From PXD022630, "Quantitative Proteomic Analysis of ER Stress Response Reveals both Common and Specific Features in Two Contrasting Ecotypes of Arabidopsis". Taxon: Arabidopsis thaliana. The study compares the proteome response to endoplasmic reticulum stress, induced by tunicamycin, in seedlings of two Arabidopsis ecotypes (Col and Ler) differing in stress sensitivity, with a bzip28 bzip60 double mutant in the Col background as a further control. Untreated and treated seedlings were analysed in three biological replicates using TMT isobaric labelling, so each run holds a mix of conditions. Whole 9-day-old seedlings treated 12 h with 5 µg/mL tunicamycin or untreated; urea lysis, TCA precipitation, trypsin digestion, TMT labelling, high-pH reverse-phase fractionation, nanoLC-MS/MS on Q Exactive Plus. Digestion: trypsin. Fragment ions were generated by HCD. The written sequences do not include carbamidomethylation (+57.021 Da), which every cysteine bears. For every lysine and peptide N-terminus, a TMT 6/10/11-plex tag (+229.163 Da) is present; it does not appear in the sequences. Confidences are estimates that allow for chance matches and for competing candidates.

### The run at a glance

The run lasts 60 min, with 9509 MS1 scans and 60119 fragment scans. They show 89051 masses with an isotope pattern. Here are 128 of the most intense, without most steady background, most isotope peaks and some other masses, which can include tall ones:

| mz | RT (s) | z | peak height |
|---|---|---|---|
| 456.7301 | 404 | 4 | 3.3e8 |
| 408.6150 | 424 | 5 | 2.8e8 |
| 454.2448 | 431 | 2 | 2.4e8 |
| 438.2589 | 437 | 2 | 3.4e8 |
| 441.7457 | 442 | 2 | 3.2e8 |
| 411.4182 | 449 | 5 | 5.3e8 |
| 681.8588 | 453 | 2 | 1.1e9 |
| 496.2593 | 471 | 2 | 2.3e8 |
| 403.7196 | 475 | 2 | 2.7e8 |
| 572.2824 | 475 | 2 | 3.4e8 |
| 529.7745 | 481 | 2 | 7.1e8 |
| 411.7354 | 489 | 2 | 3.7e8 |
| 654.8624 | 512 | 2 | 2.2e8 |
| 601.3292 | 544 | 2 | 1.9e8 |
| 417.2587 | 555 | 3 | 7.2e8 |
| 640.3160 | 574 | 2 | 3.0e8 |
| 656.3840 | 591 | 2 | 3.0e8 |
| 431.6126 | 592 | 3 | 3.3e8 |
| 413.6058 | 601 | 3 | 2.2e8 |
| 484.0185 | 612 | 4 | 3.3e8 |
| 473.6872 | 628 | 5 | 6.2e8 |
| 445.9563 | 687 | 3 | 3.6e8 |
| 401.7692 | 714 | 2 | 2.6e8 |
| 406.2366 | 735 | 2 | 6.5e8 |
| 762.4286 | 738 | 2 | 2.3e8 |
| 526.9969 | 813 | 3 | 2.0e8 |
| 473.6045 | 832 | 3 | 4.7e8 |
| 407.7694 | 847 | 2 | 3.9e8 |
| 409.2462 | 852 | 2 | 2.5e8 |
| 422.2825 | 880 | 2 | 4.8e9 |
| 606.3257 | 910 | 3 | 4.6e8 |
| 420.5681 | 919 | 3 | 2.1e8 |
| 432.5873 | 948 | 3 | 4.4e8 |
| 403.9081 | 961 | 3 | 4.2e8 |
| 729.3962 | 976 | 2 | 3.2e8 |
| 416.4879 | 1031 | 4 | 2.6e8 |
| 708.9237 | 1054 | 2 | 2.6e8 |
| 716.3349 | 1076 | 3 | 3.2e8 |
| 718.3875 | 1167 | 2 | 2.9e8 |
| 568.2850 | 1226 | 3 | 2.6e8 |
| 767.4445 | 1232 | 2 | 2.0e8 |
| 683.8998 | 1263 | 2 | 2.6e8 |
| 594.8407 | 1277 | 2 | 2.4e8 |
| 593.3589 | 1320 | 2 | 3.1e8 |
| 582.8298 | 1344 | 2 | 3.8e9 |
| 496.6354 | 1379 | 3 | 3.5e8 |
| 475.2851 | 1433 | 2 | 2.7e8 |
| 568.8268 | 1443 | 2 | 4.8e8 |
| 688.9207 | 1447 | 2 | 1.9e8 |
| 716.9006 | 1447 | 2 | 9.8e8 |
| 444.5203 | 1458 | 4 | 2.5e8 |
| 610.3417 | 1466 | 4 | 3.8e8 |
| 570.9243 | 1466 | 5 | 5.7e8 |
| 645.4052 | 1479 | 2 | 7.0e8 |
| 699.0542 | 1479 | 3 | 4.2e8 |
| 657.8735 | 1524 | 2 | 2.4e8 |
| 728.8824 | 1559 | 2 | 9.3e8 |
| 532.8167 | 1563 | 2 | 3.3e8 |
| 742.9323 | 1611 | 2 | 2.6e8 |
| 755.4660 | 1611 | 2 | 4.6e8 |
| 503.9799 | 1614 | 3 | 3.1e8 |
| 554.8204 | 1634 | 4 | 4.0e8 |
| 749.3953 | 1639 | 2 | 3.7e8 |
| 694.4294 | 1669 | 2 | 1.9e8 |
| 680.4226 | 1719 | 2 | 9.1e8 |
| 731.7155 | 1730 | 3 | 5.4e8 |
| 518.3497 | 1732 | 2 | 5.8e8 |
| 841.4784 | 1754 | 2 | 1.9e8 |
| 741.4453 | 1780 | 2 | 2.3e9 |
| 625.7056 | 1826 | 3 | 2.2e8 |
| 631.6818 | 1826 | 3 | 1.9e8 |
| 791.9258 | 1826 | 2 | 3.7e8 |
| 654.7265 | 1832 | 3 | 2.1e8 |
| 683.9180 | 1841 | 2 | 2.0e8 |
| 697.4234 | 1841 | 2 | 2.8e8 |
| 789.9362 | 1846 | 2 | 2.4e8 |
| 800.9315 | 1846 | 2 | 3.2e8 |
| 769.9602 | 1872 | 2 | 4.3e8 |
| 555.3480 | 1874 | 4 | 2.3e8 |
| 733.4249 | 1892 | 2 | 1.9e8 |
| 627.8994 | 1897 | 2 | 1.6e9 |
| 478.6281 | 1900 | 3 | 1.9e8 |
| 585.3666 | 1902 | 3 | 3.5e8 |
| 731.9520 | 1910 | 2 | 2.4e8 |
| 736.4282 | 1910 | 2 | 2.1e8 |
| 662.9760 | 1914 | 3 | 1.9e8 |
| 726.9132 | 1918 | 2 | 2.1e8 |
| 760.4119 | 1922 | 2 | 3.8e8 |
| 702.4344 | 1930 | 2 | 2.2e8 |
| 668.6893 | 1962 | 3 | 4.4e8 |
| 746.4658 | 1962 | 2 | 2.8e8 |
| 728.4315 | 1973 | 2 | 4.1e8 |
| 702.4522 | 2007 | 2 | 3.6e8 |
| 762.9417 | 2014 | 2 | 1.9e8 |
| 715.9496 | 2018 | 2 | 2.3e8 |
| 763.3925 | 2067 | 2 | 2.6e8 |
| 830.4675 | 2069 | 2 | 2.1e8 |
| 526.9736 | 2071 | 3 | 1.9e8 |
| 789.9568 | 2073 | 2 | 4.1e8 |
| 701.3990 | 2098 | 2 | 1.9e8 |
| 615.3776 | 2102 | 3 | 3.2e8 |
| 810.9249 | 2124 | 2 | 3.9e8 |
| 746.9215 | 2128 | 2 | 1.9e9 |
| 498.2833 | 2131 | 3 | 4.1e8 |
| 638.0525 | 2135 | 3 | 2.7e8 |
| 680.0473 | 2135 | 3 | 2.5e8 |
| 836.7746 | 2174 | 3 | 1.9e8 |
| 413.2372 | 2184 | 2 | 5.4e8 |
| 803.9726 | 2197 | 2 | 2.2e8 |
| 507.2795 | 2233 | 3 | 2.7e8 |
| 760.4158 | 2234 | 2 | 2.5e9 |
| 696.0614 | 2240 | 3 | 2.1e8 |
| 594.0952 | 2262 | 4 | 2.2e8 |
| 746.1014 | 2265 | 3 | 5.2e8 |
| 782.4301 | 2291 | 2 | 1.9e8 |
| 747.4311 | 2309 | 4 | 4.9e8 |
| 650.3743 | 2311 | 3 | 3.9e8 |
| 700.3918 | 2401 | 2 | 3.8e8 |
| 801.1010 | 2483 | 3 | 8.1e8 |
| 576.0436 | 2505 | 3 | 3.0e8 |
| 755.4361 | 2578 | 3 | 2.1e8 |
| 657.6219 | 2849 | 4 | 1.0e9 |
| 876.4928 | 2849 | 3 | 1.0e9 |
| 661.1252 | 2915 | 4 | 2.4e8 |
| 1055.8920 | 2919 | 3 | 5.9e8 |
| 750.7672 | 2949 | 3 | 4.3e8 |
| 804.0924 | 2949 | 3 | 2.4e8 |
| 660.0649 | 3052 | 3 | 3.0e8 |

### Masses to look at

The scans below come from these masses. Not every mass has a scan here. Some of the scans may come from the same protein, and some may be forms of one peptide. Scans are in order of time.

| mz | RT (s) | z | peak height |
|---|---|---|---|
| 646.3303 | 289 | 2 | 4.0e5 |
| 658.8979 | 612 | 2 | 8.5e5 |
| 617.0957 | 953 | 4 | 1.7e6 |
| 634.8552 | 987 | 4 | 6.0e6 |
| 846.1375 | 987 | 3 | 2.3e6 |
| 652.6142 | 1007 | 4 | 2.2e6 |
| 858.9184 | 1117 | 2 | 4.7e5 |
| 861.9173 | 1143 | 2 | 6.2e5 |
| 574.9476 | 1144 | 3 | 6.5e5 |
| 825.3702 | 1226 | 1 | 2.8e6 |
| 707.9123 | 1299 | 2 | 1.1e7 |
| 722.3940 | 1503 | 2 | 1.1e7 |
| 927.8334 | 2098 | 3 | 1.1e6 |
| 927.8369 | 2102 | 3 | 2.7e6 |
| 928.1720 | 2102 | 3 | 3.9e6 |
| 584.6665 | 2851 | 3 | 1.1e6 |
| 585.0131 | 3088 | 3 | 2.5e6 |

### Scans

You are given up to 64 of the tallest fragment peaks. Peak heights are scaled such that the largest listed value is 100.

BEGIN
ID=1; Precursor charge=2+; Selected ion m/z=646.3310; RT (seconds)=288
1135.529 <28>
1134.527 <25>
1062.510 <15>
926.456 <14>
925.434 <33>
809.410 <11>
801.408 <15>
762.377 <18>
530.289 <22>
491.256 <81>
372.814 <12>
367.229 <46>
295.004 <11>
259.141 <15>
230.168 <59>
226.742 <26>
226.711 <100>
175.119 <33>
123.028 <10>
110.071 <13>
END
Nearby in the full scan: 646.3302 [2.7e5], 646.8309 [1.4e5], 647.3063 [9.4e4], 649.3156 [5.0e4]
Ranking:
1) HYVGDGGTTR	high
From: Glycosyl hydrolase family protein (BGLC3, A0A1P8B9U3)
Peak annotations: H immonium = 110.071 | y1 = 175.119 | cleaved tag = 230.168 | y2-NH3 = 259.141 | b1 = 367.229 | y5 = 491.256 | b2 = 530.289 | y8 = 762.377 | b5 = 801.408 | y9 = 925.434

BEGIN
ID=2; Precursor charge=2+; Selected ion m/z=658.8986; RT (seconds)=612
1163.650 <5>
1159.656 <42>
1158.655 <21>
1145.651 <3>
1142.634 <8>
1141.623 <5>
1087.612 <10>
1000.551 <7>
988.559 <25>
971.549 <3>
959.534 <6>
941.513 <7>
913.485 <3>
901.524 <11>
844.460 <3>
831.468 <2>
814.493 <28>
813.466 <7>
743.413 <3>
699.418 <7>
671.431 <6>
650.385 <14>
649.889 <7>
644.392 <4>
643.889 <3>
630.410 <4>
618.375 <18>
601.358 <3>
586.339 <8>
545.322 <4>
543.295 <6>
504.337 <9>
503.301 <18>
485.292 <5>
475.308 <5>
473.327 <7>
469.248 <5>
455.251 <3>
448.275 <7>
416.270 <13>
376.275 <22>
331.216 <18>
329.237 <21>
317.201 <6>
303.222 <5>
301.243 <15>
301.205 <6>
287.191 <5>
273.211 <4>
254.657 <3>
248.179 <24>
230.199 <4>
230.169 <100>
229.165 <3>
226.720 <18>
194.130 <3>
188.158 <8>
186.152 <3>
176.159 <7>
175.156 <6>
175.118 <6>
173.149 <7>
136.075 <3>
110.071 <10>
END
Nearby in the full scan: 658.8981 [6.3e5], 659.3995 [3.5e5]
Ranking:
1) VSSPVNQK	very high
From: Protein HIRA (HIRA, Q9LXN4)
Peak annotations: cleaved tag = 230.169 | a1 = 301.243 | b1 = 329.237 | y1 = 376.275 | b2 = 416.270 | a3 = 475.308 | b3-H2O = 485.292 | b3 = 503.301 | y2 = 504.337 | y3-NH3 = 601.358 | y3 = 618.375 | prec-H2O 2+ = 649.889 | prec-NH3 2+ = 650.385 | a5 = 671.431 | b5 = 699.418 | b6 = 813.466 | y5 = 814.493 | y6 = 901.524 | b7 = 941.513 | y7 = 988.559

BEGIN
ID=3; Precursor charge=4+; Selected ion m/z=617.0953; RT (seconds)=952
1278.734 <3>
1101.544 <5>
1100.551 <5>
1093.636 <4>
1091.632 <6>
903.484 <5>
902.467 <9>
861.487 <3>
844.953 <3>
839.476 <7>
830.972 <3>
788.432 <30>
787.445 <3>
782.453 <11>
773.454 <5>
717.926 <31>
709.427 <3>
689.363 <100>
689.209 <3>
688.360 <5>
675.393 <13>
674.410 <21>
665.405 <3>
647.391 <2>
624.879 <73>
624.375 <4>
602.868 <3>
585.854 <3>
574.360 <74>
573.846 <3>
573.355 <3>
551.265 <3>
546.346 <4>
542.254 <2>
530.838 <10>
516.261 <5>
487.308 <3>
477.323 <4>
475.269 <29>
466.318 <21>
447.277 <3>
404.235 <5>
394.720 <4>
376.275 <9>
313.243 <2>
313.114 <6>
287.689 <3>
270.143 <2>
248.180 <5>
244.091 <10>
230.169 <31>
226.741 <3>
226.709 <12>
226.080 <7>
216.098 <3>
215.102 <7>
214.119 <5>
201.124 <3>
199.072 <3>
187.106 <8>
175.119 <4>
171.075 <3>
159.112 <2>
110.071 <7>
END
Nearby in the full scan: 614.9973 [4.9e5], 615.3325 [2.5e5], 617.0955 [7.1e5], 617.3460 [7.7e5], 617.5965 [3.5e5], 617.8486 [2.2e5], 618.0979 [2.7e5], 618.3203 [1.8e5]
Ranking:
1) SSAVDVNESVTSEKPTK	very high
From: 2-C-methyl-D-erythritol 2,4-cyclodiphosphate synthase, chloroplastic (ISPF, Q9CAK8)
Peak annotations: internal SV-CO = 159.112 | internal SV = 187.106 | internal VT = 201.124 | internal VN = 214.119 | internal VD = 215.102 | internal NE-CO = 216.098 | internal NE-H2O = 226.080 | cleaved tag = 230.169 | internal NE = 244.091 | y3 2+ = 287.689 | y1 = 376.275 | b2 = 404.235 | a3 = 447.277 | y4 2+ = 466.318 | b3 = 475.269 | y2 = 477.323 | internal EK = 487.308 | y5 2+ = 530.838 | y7 2+ = 624.879 | y8-H2O 2+ = 665.405 | y8 2+ = 674.410 | internal TSEK = 675.393 | b5 = 689.363 | y9-NH3 2+ = 709.427 | y9 2+ = 717.926 | y10-H2O 2+ = 773.454 | y10 2+ = 782.453 | b6 = 788.432 | y11-NH3 2+ = 830.972 | y11 2+ = 839.476 | b7 = 902.467 | b7 M+1 = 903.484 | b9-H2O = 1100.551 | b9-H2O M+1 = 1101.544

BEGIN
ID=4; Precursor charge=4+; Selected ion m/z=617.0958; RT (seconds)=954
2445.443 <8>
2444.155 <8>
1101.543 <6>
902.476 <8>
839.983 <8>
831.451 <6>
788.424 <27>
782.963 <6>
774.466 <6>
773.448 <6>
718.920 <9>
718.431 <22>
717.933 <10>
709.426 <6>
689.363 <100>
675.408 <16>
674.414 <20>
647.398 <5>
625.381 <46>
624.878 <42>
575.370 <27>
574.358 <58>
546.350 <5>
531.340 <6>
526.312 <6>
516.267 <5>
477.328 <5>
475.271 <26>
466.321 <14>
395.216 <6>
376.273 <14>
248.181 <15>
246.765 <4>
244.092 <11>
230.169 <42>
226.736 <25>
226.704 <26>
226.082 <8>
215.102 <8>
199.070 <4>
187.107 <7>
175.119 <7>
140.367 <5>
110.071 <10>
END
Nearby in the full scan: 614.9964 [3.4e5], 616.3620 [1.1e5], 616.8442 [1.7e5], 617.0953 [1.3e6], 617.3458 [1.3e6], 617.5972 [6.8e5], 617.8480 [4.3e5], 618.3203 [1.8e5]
Same precursor as scan 3 and at about the same time. Shared peaks include that scan's b6, b7, y1, y2, y4 2+, y7 2+, y8 2+ and y9 2+.
Ranking:
1) SSAVDVNESVTSEKPTK	very high
From: 2-C-methyl-D-erythritol 2,4-cyclodiphosphate synthase, chloroplastic (ISPF, Q9CAK8)
Peak annotations: internal SV = 187.107 | internal VD = 215.102 | internal NE-H2O = 226.082 | cleaved tag = 230.169 | internal NE = 244.092 | y1 = 376.273 | y4 2+ = 466.321 | b3 = 475.271 | y2 = 477.328 | y7 2+ = 624.878 | y7 2+ M+1 = 625.381 | y8 2+ = 674.414 | b5 = 689.363 | y9-NH3 2+ = 709.426 | y9 2+ = 717.933 | y10-H2O 2+ = 773.448 | b6 = 788.424 | b7 = 902.476 | b9-NH3 = 1101.543

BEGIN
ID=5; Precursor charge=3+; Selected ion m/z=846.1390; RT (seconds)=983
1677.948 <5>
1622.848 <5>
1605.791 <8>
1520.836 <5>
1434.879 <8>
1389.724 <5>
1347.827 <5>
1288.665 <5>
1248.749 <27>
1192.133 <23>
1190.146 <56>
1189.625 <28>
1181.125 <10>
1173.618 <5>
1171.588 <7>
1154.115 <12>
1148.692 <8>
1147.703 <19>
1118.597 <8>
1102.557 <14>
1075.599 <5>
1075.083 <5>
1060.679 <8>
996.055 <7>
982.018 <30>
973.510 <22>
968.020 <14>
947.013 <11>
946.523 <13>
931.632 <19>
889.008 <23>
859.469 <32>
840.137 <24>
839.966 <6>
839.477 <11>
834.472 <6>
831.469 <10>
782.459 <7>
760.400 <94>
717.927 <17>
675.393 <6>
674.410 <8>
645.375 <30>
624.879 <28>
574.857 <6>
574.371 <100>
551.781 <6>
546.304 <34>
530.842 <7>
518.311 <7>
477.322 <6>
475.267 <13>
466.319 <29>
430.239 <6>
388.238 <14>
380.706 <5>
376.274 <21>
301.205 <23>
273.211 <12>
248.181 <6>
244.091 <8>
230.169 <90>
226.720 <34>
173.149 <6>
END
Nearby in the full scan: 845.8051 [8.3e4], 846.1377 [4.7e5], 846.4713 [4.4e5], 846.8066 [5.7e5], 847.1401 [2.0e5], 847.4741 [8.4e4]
Relative to scan 4, this peptide measures about 71.04 Da heavier. Recurring here: that scan's y1, y2, y4 2+, y7 2+, y8 2+ and y9 2+. Shifted by that mass: that scan's b3 to 546.304 (b4 here), b5 to 760.400 (b6 here), b6 to 859.469 (b7 here), b7 to 973.510 (b8 here).
Ranking:
1) ASSAVDVNESVTSEKPTK	very high
From: 2-C-methyl-D-erythritol 2,4-cyclodiphosphate synthase, chloroplastic (ISPF, Q9CAK8)
Peak annotations: cleaved tag = 230.169 | internal NE = 244.091 | a1 = 273.211 | b1 = 301.205 | y1 = 376.274 | b2 = 388.238 | y4 2+ = 466.319 | b3 = 475.267 | y2 = 477.322 | a4 = 518.311 | y5 2+ = 530.842 | b4 = 546.304 | y3 = 574.371 | y7 2+ = 624.879 | b5 = 645.375 | y8 2+ = 674.410 | internal TSEK = 675.393 | y9 2+ = 717.927 | b6 = 760.400 | y10 2+ = 782.459 | a7 = 831.469 | y11 2+ = 839.477 | y11 2+ M+1 = 839.966 | prec-H2O 3+ = 840.137 | b7 = 859.469 | y12 2+ = 889.008 | y4 = 931.632 | y13 2+ = 946.523 | y13 2+ M+1 = 947.013 | b8 = 973.510 | b15 2+ = 982.018 | y14 2+ = 996.055 | y5 = 1060.679 | y16 2+ = 1075.083 | y16 2+ M+1 = 1075.599 | b9 = 1102.557 | y17 2+ = 1118.597 | y6 = 1147.703 | y6 M+1 = 1148.692 | b10-H2O = 1171.588 | y7 = 1248.749 | b11 = 1288.665 | y8 = 1347.827 | b12 = 1389.724 | y9 = 1434.879 | b14 = 1605.791 | y11 = 1677.948

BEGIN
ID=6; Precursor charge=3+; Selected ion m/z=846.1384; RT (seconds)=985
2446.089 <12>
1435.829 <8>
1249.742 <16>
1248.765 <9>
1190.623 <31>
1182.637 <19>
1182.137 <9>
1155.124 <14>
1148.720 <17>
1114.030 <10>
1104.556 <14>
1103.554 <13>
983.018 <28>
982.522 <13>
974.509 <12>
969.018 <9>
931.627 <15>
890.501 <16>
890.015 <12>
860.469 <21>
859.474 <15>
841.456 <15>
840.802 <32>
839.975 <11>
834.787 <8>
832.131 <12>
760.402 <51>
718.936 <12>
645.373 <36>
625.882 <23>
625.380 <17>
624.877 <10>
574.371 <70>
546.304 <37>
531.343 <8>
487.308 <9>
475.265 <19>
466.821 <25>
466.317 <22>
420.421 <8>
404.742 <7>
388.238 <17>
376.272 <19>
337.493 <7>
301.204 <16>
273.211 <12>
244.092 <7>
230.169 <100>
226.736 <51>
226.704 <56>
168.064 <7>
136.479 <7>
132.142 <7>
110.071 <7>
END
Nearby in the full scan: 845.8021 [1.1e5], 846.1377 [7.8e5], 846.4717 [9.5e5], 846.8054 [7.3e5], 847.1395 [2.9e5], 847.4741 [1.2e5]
The same precursor as scan 5 and at about the same time. Shared peaks include that scan's b6, b7, y1, y3, y4, y4 2+, y7 and y7 2+.
Ranking:
1) ASSAVDVNESVTSEKPTK	very high
From: 2-C-methyl-D-erythritol 2,4-cyclodiphosphate synthase, chloroplastic (ISPF, Q9CAK8)
Peak annotations: cleaved tag = 230.169 | internal NE = 244.092 | a1 = 273.211 | b1 = 301.204 | y1 = 376.272 | b2 = 388.238 | y4 2+ = 466.317 | y4 2+ M+1 = 466.821 | b3 = 475.265 | internal EK = 487.308 | b4 = 546.304 | y3 = 574.371 | y7 2+ = 624.877 | b5 = 645.373 | b6 = 760.402 | b7-H2O = 841.456 | b7 = 859.474 | y4 = 931.627 | y7 = 1248.765

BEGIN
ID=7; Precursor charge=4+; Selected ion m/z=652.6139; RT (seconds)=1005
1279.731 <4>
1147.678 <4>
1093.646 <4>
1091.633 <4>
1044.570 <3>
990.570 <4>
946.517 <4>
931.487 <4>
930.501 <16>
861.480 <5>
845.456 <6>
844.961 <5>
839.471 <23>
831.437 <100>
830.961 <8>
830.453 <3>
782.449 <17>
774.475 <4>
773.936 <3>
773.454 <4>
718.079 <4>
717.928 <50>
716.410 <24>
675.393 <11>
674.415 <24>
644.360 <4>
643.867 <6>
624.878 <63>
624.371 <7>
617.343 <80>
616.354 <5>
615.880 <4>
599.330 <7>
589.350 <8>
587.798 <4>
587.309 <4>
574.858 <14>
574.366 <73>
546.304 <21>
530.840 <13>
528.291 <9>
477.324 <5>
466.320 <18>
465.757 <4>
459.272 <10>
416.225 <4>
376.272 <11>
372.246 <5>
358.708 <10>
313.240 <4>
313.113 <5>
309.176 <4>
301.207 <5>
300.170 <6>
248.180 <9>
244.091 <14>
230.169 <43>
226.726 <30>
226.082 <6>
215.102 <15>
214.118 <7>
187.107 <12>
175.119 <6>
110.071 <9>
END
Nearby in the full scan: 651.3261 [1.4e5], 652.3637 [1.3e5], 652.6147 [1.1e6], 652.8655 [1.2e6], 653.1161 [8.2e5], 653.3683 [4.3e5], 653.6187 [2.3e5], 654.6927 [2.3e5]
Compared with scan 5, the neutral mass is about 71.03 Da heavier. Shared peaks include that scan's y5 2+, y6, y7 2+, y8 2+, y9 2+, y10 2+, y11 2+ and y13 2+. Moved by the same mass: that scan's b2 to 459.272 (b3 here), b3 to 546.304 (b4 here), b4 to 617.343 (b5 here), b5 to 716.410 (b6 here), b6 to 831.437 (b7 here).
Ranking:
1) AASSAVDVNESVTSEKPTK	very high
From: 2-C-methyl-D-erythritol 2,4-cyclodiphosphate synthase, chloroplastic (ISPF, Q9CAK8)
Peak annotations: internal SV = 187.107 | internal VN = 214.118 | internal VD = 215.102 | internal NE-H2O = 226.082 | cleaved tag = 230.169 | internal NE = 244.091 | b1 = 301.207 | b2 = 372.246 | y1 = 376.272 | b3 = 459.272 | y4 2+ = 466.320 | y2 = 477.324 | b4-H2O = 528.291 | y5 2+ = 530.840 | b4 = 546.304 | y3 = 574.366 | a5 = 589.350 | b5-H2O = 599.330 | y7-H2O 2+ = 615.880 | y7-NH3 2+ = 616.354 | b5 = 617.343 | y7 2+ = 624.878 | y8 2+ = 674.415 | internal TSEK = 675.393 | b6 = 716.410 | y9 2+ = 717.928 | y10-H2O 2+ = 773.454 | y10-NH3 2+ = 773.936 | y10 2+ = 782.449 | y11-H2O 2+ = 830.453 | y11-NH3 2+ = 830.961 | b7 = 831.437 | y11 2+ = 839.471 | b8 = 930.501 | y13 2+ = 946.517 | b9 = 1044.570 | y6 = 1147.678

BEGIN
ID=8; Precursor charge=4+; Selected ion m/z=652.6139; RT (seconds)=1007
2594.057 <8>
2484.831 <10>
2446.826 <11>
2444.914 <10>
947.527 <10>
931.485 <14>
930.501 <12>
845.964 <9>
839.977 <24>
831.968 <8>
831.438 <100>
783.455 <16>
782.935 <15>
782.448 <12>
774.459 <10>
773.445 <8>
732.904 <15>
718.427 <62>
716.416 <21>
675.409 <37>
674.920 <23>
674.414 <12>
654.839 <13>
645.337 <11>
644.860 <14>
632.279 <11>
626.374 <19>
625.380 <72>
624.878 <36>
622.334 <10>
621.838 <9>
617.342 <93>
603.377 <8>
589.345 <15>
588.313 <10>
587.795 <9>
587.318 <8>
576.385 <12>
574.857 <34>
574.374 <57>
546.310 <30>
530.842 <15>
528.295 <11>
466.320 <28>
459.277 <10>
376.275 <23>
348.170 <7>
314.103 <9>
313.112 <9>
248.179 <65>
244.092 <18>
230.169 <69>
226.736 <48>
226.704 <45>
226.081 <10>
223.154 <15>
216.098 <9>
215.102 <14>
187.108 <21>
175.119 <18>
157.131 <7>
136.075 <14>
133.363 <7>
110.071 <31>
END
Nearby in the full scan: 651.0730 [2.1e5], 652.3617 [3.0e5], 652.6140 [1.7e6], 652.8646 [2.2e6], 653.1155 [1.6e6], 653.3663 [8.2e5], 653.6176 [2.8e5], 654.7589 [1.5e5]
Same precursor as scan 7 and at about the same time. Recurring here: that scan's b8, y1, y3, y4 2+, y5 2+, y7 2+, y8 2+ and y10 2+.
Ranking:
1) AASSAVDVNESVTSEKPTK	very high
From: 2-C-methyl-D-erythritol 2,4-cyclodiphosphate synthase, chloroplastic (ISPF, Q9CAK8)
Peak annotations: cleaved tag = 230.169 | y1 = 376.275 | b3 = 459.277 | y4 2+ = 466.320 | b4-H2O = 528.295 | y5 2+ = 530.842 | b4 = 546.310 | y3 = 574.374 | a5 = 589.345 | b5 = 617.342 | y7 2+ = 624.878 | y8 2+ = 674.414 | b6 = 716.416 | y10-H2O 2+ = 773.445 | y10 2+ = 782.448 | b7 = 831.438 | b8 = 930.501

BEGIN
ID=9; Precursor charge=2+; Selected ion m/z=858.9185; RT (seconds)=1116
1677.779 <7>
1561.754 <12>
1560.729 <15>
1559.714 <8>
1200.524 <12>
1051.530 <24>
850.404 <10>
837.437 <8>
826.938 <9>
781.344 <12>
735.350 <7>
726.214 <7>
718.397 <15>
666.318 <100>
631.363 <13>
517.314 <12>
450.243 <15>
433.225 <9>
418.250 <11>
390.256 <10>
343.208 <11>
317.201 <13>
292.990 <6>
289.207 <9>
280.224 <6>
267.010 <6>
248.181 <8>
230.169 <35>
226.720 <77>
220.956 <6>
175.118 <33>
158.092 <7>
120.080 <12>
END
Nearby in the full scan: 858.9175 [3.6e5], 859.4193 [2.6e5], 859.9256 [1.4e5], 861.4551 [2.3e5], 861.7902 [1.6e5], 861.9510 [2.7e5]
Ranking:
1) STVNSFAN[+0.9840]SEGAFR	very high
From: Peroxidase 45 (PER45, Q96522)
Peak annotations: F immonium = 120.080 | y1-NH3 = 158.092 | y1 = 175.118 | cleaved tag = 230.169 | a1 = 289.207 | b1 = 317.201 | a2 = 390.256 | b2 = 418.250 | y4-NH3 = 433.225 | y4 = 450.243 | b3 = 517.314 | b4 = 631.363 | y6 = 666.318 | b5 = 718.397 | y7 = 781.344 | prec-NH3 2+ = 850.404 | b8 = 1051.530 | y11 = 1200.524

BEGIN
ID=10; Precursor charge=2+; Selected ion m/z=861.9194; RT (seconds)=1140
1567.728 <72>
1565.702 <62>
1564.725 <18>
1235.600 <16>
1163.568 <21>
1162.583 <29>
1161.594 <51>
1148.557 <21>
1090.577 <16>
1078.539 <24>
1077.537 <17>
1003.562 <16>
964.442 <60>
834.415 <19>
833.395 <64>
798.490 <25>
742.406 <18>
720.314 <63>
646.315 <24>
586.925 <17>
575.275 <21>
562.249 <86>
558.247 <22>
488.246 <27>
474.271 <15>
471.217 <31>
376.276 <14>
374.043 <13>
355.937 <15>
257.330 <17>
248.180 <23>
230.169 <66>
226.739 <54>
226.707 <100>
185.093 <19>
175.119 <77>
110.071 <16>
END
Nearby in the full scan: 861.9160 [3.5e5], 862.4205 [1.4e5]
Ranking:
1) GCDASIMIASPSER	very high
From: Peroxidase 45 (PER45, Q96522)
Peak annotations: y1 = 175.119 | internal SP = 185.093 | cleaved tag = 230.169 | y4-NH3 = 471.217 | y4 = 488.246 | y5-NH3 = 558.247 | b3 = 562.249 | y5 = 575.275 | y6 = 646.315 | b5 = 720.314 | b6 = 833.395 | b7 = 964.442 | b8 = 1077.537 | y10 = 1090.577 | b9 = 1148.557 | y11 = 1161.594 | y11 M+1 = 1162.583 | y11 M+2 = 1163.568 | b10 = 1235.600

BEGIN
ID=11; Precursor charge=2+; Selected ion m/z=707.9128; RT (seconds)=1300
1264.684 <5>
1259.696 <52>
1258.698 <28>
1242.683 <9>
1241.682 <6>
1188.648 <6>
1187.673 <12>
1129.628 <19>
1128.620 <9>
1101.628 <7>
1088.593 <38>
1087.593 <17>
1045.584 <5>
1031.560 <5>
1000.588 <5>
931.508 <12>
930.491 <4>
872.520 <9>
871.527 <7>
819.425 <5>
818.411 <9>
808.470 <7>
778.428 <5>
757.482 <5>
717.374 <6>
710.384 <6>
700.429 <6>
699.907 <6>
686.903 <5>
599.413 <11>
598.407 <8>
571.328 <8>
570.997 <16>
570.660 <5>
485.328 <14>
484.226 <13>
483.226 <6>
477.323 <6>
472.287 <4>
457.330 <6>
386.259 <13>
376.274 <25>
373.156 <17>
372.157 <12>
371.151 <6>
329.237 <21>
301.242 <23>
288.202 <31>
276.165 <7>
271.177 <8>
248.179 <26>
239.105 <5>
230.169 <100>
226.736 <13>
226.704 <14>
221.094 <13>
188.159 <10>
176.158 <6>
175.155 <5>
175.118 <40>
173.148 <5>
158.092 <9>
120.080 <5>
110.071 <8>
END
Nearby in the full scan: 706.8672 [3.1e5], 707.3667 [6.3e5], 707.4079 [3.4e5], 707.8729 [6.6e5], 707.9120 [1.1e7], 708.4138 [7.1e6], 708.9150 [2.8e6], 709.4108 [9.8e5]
Ranking:
1) VGVLTGNAGEIR	very high
From: Peroxidase 45 (PER45, Q96522)
Peak annotations: y1-NH3 = 158.092 | y1 = 175.118 | cleaved tag = 230.169 | y2-NH3 = 271.177 | y2 = 288.202 | a1 = 301.242 | b1 = 329.237 | b2 = 386.259 | a3 = 457.330 | b3 = 485.328 | b4 = 598.407 | y9 = 930.491

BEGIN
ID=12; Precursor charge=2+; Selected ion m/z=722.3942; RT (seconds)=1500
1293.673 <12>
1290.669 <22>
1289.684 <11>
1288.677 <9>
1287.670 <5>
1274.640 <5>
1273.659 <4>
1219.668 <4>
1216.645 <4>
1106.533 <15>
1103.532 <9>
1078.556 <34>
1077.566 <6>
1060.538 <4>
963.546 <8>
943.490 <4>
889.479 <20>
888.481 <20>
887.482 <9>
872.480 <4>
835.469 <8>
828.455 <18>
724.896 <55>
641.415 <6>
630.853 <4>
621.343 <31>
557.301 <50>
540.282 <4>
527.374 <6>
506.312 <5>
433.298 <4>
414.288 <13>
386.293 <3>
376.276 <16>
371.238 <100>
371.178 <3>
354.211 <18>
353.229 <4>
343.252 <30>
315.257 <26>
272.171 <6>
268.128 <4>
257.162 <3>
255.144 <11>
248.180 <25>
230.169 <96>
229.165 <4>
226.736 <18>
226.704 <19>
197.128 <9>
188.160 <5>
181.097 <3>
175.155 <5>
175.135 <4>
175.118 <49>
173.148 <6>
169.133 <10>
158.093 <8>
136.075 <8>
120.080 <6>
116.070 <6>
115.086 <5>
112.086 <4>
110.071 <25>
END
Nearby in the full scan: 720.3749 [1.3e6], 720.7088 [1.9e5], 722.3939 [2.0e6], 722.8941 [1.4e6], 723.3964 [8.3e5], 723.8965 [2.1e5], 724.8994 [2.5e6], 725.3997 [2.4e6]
Ranking:
1) IAINMDPTSPR	very high
From: Peroxidase 45 (PER45, Q96522)
Peak annotations: R-NH3 immonium = 112.086 | y1-NH3 = 158.093 | y1 = 175.118 | cleaved tag = 230.169 | y2-NH3 = 255.144 | y2 = 272.171 | a1 = 315.257 | b1 = 343.252 | a2 = 386.293 | b2 = 414.288 | b3 = 527.374 | y5 = 557.301 | b4 = 641.415 | b6 = 887.482

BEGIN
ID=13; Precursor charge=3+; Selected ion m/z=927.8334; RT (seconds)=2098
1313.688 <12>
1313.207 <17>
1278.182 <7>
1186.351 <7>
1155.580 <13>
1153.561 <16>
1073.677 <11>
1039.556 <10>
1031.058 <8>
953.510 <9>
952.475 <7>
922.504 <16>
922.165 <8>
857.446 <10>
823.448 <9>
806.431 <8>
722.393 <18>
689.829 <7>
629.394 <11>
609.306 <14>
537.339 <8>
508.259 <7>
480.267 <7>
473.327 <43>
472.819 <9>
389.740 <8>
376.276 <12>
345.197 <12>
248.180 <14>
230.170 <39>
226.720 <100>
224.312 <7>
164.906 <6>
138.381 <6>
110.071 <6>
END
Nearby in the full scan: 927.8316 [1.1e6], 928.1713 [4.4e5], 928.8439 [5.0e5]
Ranking:
1) DYTLTESNIEEALENKPK	high
From: Uncharacterized protein (At2g23390, A0A178W2B7)
Peak annotations: cleaved tag = 230.170 | b1 = 345.197 | y1 = 376.276 | y4 2+ = 472.819 | y2 = 473.327 | a2 = 480.267 | b2 = 508.259 | y5 2+ = 537.339 | b3 = 609.306 | y7 2+ = 629.394 | b4 = 722.393 | b5 = 823.448 | prec-NH3 3+ = 922.165 | prec-NH3 3+ M+1 = 922.504 | b6 = 952.475 | y5 = 1073.677 | b8 = 1153.561

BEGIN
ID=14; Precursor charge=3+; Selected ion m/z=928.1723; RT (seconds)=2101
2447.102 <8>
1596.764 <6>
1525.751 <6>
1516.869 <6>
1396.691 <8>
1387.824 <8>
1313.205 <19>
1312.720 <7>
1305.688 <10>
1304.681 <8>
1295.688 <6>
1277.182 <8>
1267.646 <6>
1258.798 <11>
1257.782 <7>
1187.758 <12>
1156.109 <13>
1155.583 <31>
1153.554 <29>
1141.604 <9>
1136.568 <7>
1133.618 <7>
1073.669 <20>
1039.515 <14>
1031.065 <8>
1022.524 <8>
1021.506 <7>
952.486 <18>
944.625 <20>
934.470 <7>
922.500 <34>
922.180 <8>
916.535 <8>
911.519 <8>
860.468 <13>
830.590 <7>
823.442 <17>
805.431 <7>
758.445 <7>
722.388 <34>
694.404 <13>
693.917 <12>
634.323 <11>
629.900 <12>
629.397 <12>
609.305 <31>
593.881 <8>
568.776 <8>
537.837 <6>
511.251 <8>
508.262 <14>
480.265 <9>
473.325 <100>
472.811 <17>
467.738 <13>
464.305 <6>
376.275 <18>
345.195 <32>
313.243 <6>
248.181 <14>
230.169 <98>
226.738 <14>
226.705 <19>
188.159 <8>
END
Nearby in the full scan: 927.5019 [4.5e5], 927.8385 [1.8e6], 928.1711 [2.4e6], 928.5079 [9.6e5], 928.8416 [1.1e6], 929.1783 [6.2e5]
Ranking:
1) DYTLTESNIEEALENKPK via the M+1 peak	low
2) DYTLTESN[+0.9840]IEEALENKPK	very low
From: Uncharacterized protein (At2g23390, A0A178W2B7), if the peptide is right
Peak annotations under the best match: cleaved tag = 230.169 | b1 = 345.195 | y1 = 376.275 | y4-NH3 2+ = 464.305 | y4 2+ = 472.811 | y2 = 473.325 | a2 = 480.265 | b2 = 508.262 | y6 2+ = 593.881 | b3 = 609.305 | y7 2+ = 629.397 | y7 2+ M+1 = 629.900 | y8 2+ = 693.917 | a4 = 694.404 | b4 = 722.388 | y9 2+ = 758.445 | b5-H2O = 805.431 | b5 = 823.442 | y3 = 830.590 | prec-NH3 3+ = 922.180 | prec-NH3 3+ M+1 = 922.500 | b6-H2O = 934.470 | y4 = 944.625 | b6 = 952.486 | b7-H2O = 1021.506 | b7-H2O M+1 = 1022.524 | b7 = 1039.515 | y5 = 1073.669 | b8 = 1153.554 | y7 = 1257.782 | y7 M+1 = 1258.798

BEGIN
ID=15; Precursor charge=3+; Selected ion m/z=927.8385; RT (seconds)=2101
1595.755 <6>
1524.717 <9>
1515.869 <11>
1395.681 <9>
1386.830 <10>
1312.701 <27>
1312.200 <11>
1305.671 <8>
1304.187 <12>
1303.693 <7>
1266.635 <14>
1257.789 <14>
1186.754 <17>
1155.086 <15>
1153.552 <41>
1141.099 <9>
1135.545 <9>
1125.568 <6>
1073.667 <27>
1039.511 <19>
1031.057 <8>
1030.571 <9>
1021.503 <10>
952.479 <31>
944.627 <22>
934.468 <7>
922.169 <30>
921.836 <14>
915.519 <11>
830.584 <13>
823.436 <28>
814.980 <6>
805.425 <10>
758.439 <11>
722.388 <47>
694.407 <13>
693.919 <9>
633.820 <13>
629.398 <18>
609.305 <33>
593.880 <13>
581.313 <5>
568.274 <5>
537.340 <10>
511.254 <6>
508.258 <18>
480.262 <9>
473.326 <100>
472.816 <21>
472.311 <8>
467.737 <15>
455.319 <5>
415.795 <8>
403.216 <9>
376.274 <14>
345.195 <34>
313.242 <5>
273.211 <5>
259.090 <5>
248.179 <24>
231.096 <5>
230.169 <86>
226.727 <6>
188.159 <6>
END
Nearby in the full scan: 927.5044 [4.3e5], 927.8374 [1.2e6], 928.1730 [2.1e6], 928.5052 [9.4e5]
The same precursor as scan 13 and at about the same time. The peaks in common include scan 13's b6, b8, y1, y2, y4 2+, y5, y5 2+ and y7 2+.
Ranking:
1) DYTLTESNIEEALENKPK	very high
From: Uncharacterized protein (At2g23390, A0A178W2B7)
Peak annotations: cleaved tag = 230.169 | internal TE = 231.096 | internal EE = 259.090 | b1 = 345.195 | y1 = 376.274 | y3 2+ = 415.795 | y2-H2O = 455.319 | internal NK = 472.311 | y4 2+ = 472.816 | y2 = 473.326 | a2 = 480.262 | b2 = 508.258 | y5 2+ = 537.340 | a3 = 581.313 | y6 2+ = 593.880 | b3 = 609.305 | y7 2+ = 629.398 | y8 2+ = 693.919 | b4 = 722.388 | y9 2+ = 758.439 | b5-H2O = 805.425 | y10 2+ = 814.980 | b5 = 823.436 | y3 = 830.584 | y12 2+ = 915.519 | prec-H2O 3+ = 921.836 | prec-NH3 3+ = 922.169 | b6-H2O = 934.468 | y4 = 944.627 | b6 = 952.479 | b7-H2O = 1021.503 | y14 2+ = 1030.571 | y14 2+ M+1 = 1031.057 | b7 = 1039.511 | y5 = 1073.667 | a8 = 1125.568 | b8-H2O = 1135.545 | b8 = 1153.552 | b16 2+ = 1155.086 | y6 = 1186.754 | y7 = 1257.789 | b9 = 1266.635 | y8 = 1386.830 | b10 = 1395.681 | y9 = 1515.869 | b11 = 1524.717 | b12 = 1595.755

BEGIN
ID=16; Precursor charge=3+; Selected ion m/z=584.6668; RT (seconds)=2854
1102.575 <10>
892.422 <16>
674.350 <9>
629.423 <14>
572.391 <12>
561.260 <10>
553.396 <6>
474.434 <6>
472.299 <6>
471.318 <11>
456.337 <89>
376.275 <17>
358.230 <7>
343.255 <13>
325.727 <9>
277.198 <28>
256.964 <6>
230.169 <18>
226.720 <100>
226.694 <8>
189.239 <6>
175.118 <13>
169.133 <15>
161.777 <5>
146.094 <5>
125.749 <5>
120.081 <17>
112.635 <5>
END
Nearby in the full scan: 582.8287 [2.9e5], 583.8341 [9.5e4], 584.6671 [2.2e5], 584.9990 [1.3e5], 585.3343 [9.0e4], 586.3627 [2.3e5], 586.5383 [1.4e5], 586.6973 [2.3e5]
Ranking:
1) LLPPPLSMLQEER	very high
From: ELMO domain-containing protein (C24_LOCUS11476, A0A5S9X8S3)
Peak annotations: y1 = 175.118 | cleaved tag = 230.169 | b1 = 343.255 | b2 = 456.337 | b3 = 553.396 | y4 = 561.260 | y5 = 674.350 | y7 = 892.422 | y9 = 1102.575

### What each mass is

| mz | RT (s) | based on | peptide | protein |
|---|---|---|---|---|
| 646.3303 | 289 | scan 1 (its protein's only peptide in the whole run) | HYVGDGGTTR | BGLC3 (rests on one peptide) |
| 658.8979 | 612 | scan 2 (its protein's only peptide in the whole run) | VSSPVNQK | HIRA (rests on one peptide) |
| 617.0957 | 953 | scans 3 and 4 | SSAVDVNESVTSEKPTK | ISPF |
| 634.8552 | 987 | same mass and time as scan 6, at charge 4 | ASSAVDVNESVTSEKPTK | ISPF |
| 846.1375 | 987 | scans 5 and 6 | ASSAVDVNESVTSEKPTK | ISPF |
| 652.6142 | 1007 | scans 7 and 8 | AASSAVDVNESVTSEKPTK | ISPF |
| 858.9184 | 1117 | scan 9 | STVNSFAN[+0.9840]SEGAFR | PER45 |
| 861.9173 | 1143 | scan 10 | GCDASIMIASPSER | PER45 |
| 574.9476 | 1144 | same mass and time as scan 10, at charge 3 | GCDASIMIASPSER | PER45 |
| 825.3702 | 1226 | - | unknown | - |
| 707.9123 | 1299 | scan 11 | VGVLTGNAGEIR | PER45 |
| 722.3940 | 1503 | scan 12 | IAINMDPTSPR | PER45 |
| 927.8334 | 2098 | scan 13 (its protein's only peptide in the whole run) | DYTLTESNIEEALENKPK | Uncharacterized protein (A0A178W2B7) (rests on one peptide) |
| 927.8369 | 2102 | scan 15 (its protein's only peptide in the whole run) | DYTLTESNIEEALENKPK | Uncharacterized protein (A0A178W2B7) (rests on one peptide) |
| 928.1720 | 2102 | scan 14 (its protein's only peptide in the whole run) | DYTLTESNIEEALENKPK via the M+1 peak (uncertain) | Uncharacterized protein (A0A178W2B7), if the peptide is right (rests on one peptide) |
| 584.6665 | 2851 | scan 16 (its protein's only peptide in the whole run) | LLPPPLSMLQEER | ELMO domain-containing protein (A0A5S9X8S3) (rests on one peptide) |
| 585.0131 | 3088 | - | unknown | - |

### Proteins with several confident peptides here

- Scans 3, 4, 5, 6, 7 and 8: 3 peptides of 2-C-methyl-D-erythritol 2,4-cyclodiphosphate synthase, chloroplastic (ISPF, Q9CAK8). These scans cover residues 53-71 of its 231 residues.
- Scans 9, 10, 11 and 12: 4 peptides of Peroxidase 45 (PER45, Q96522). These scans cover residues 73-86, 240-250, 281-294 and 307-318 of its 325 residues.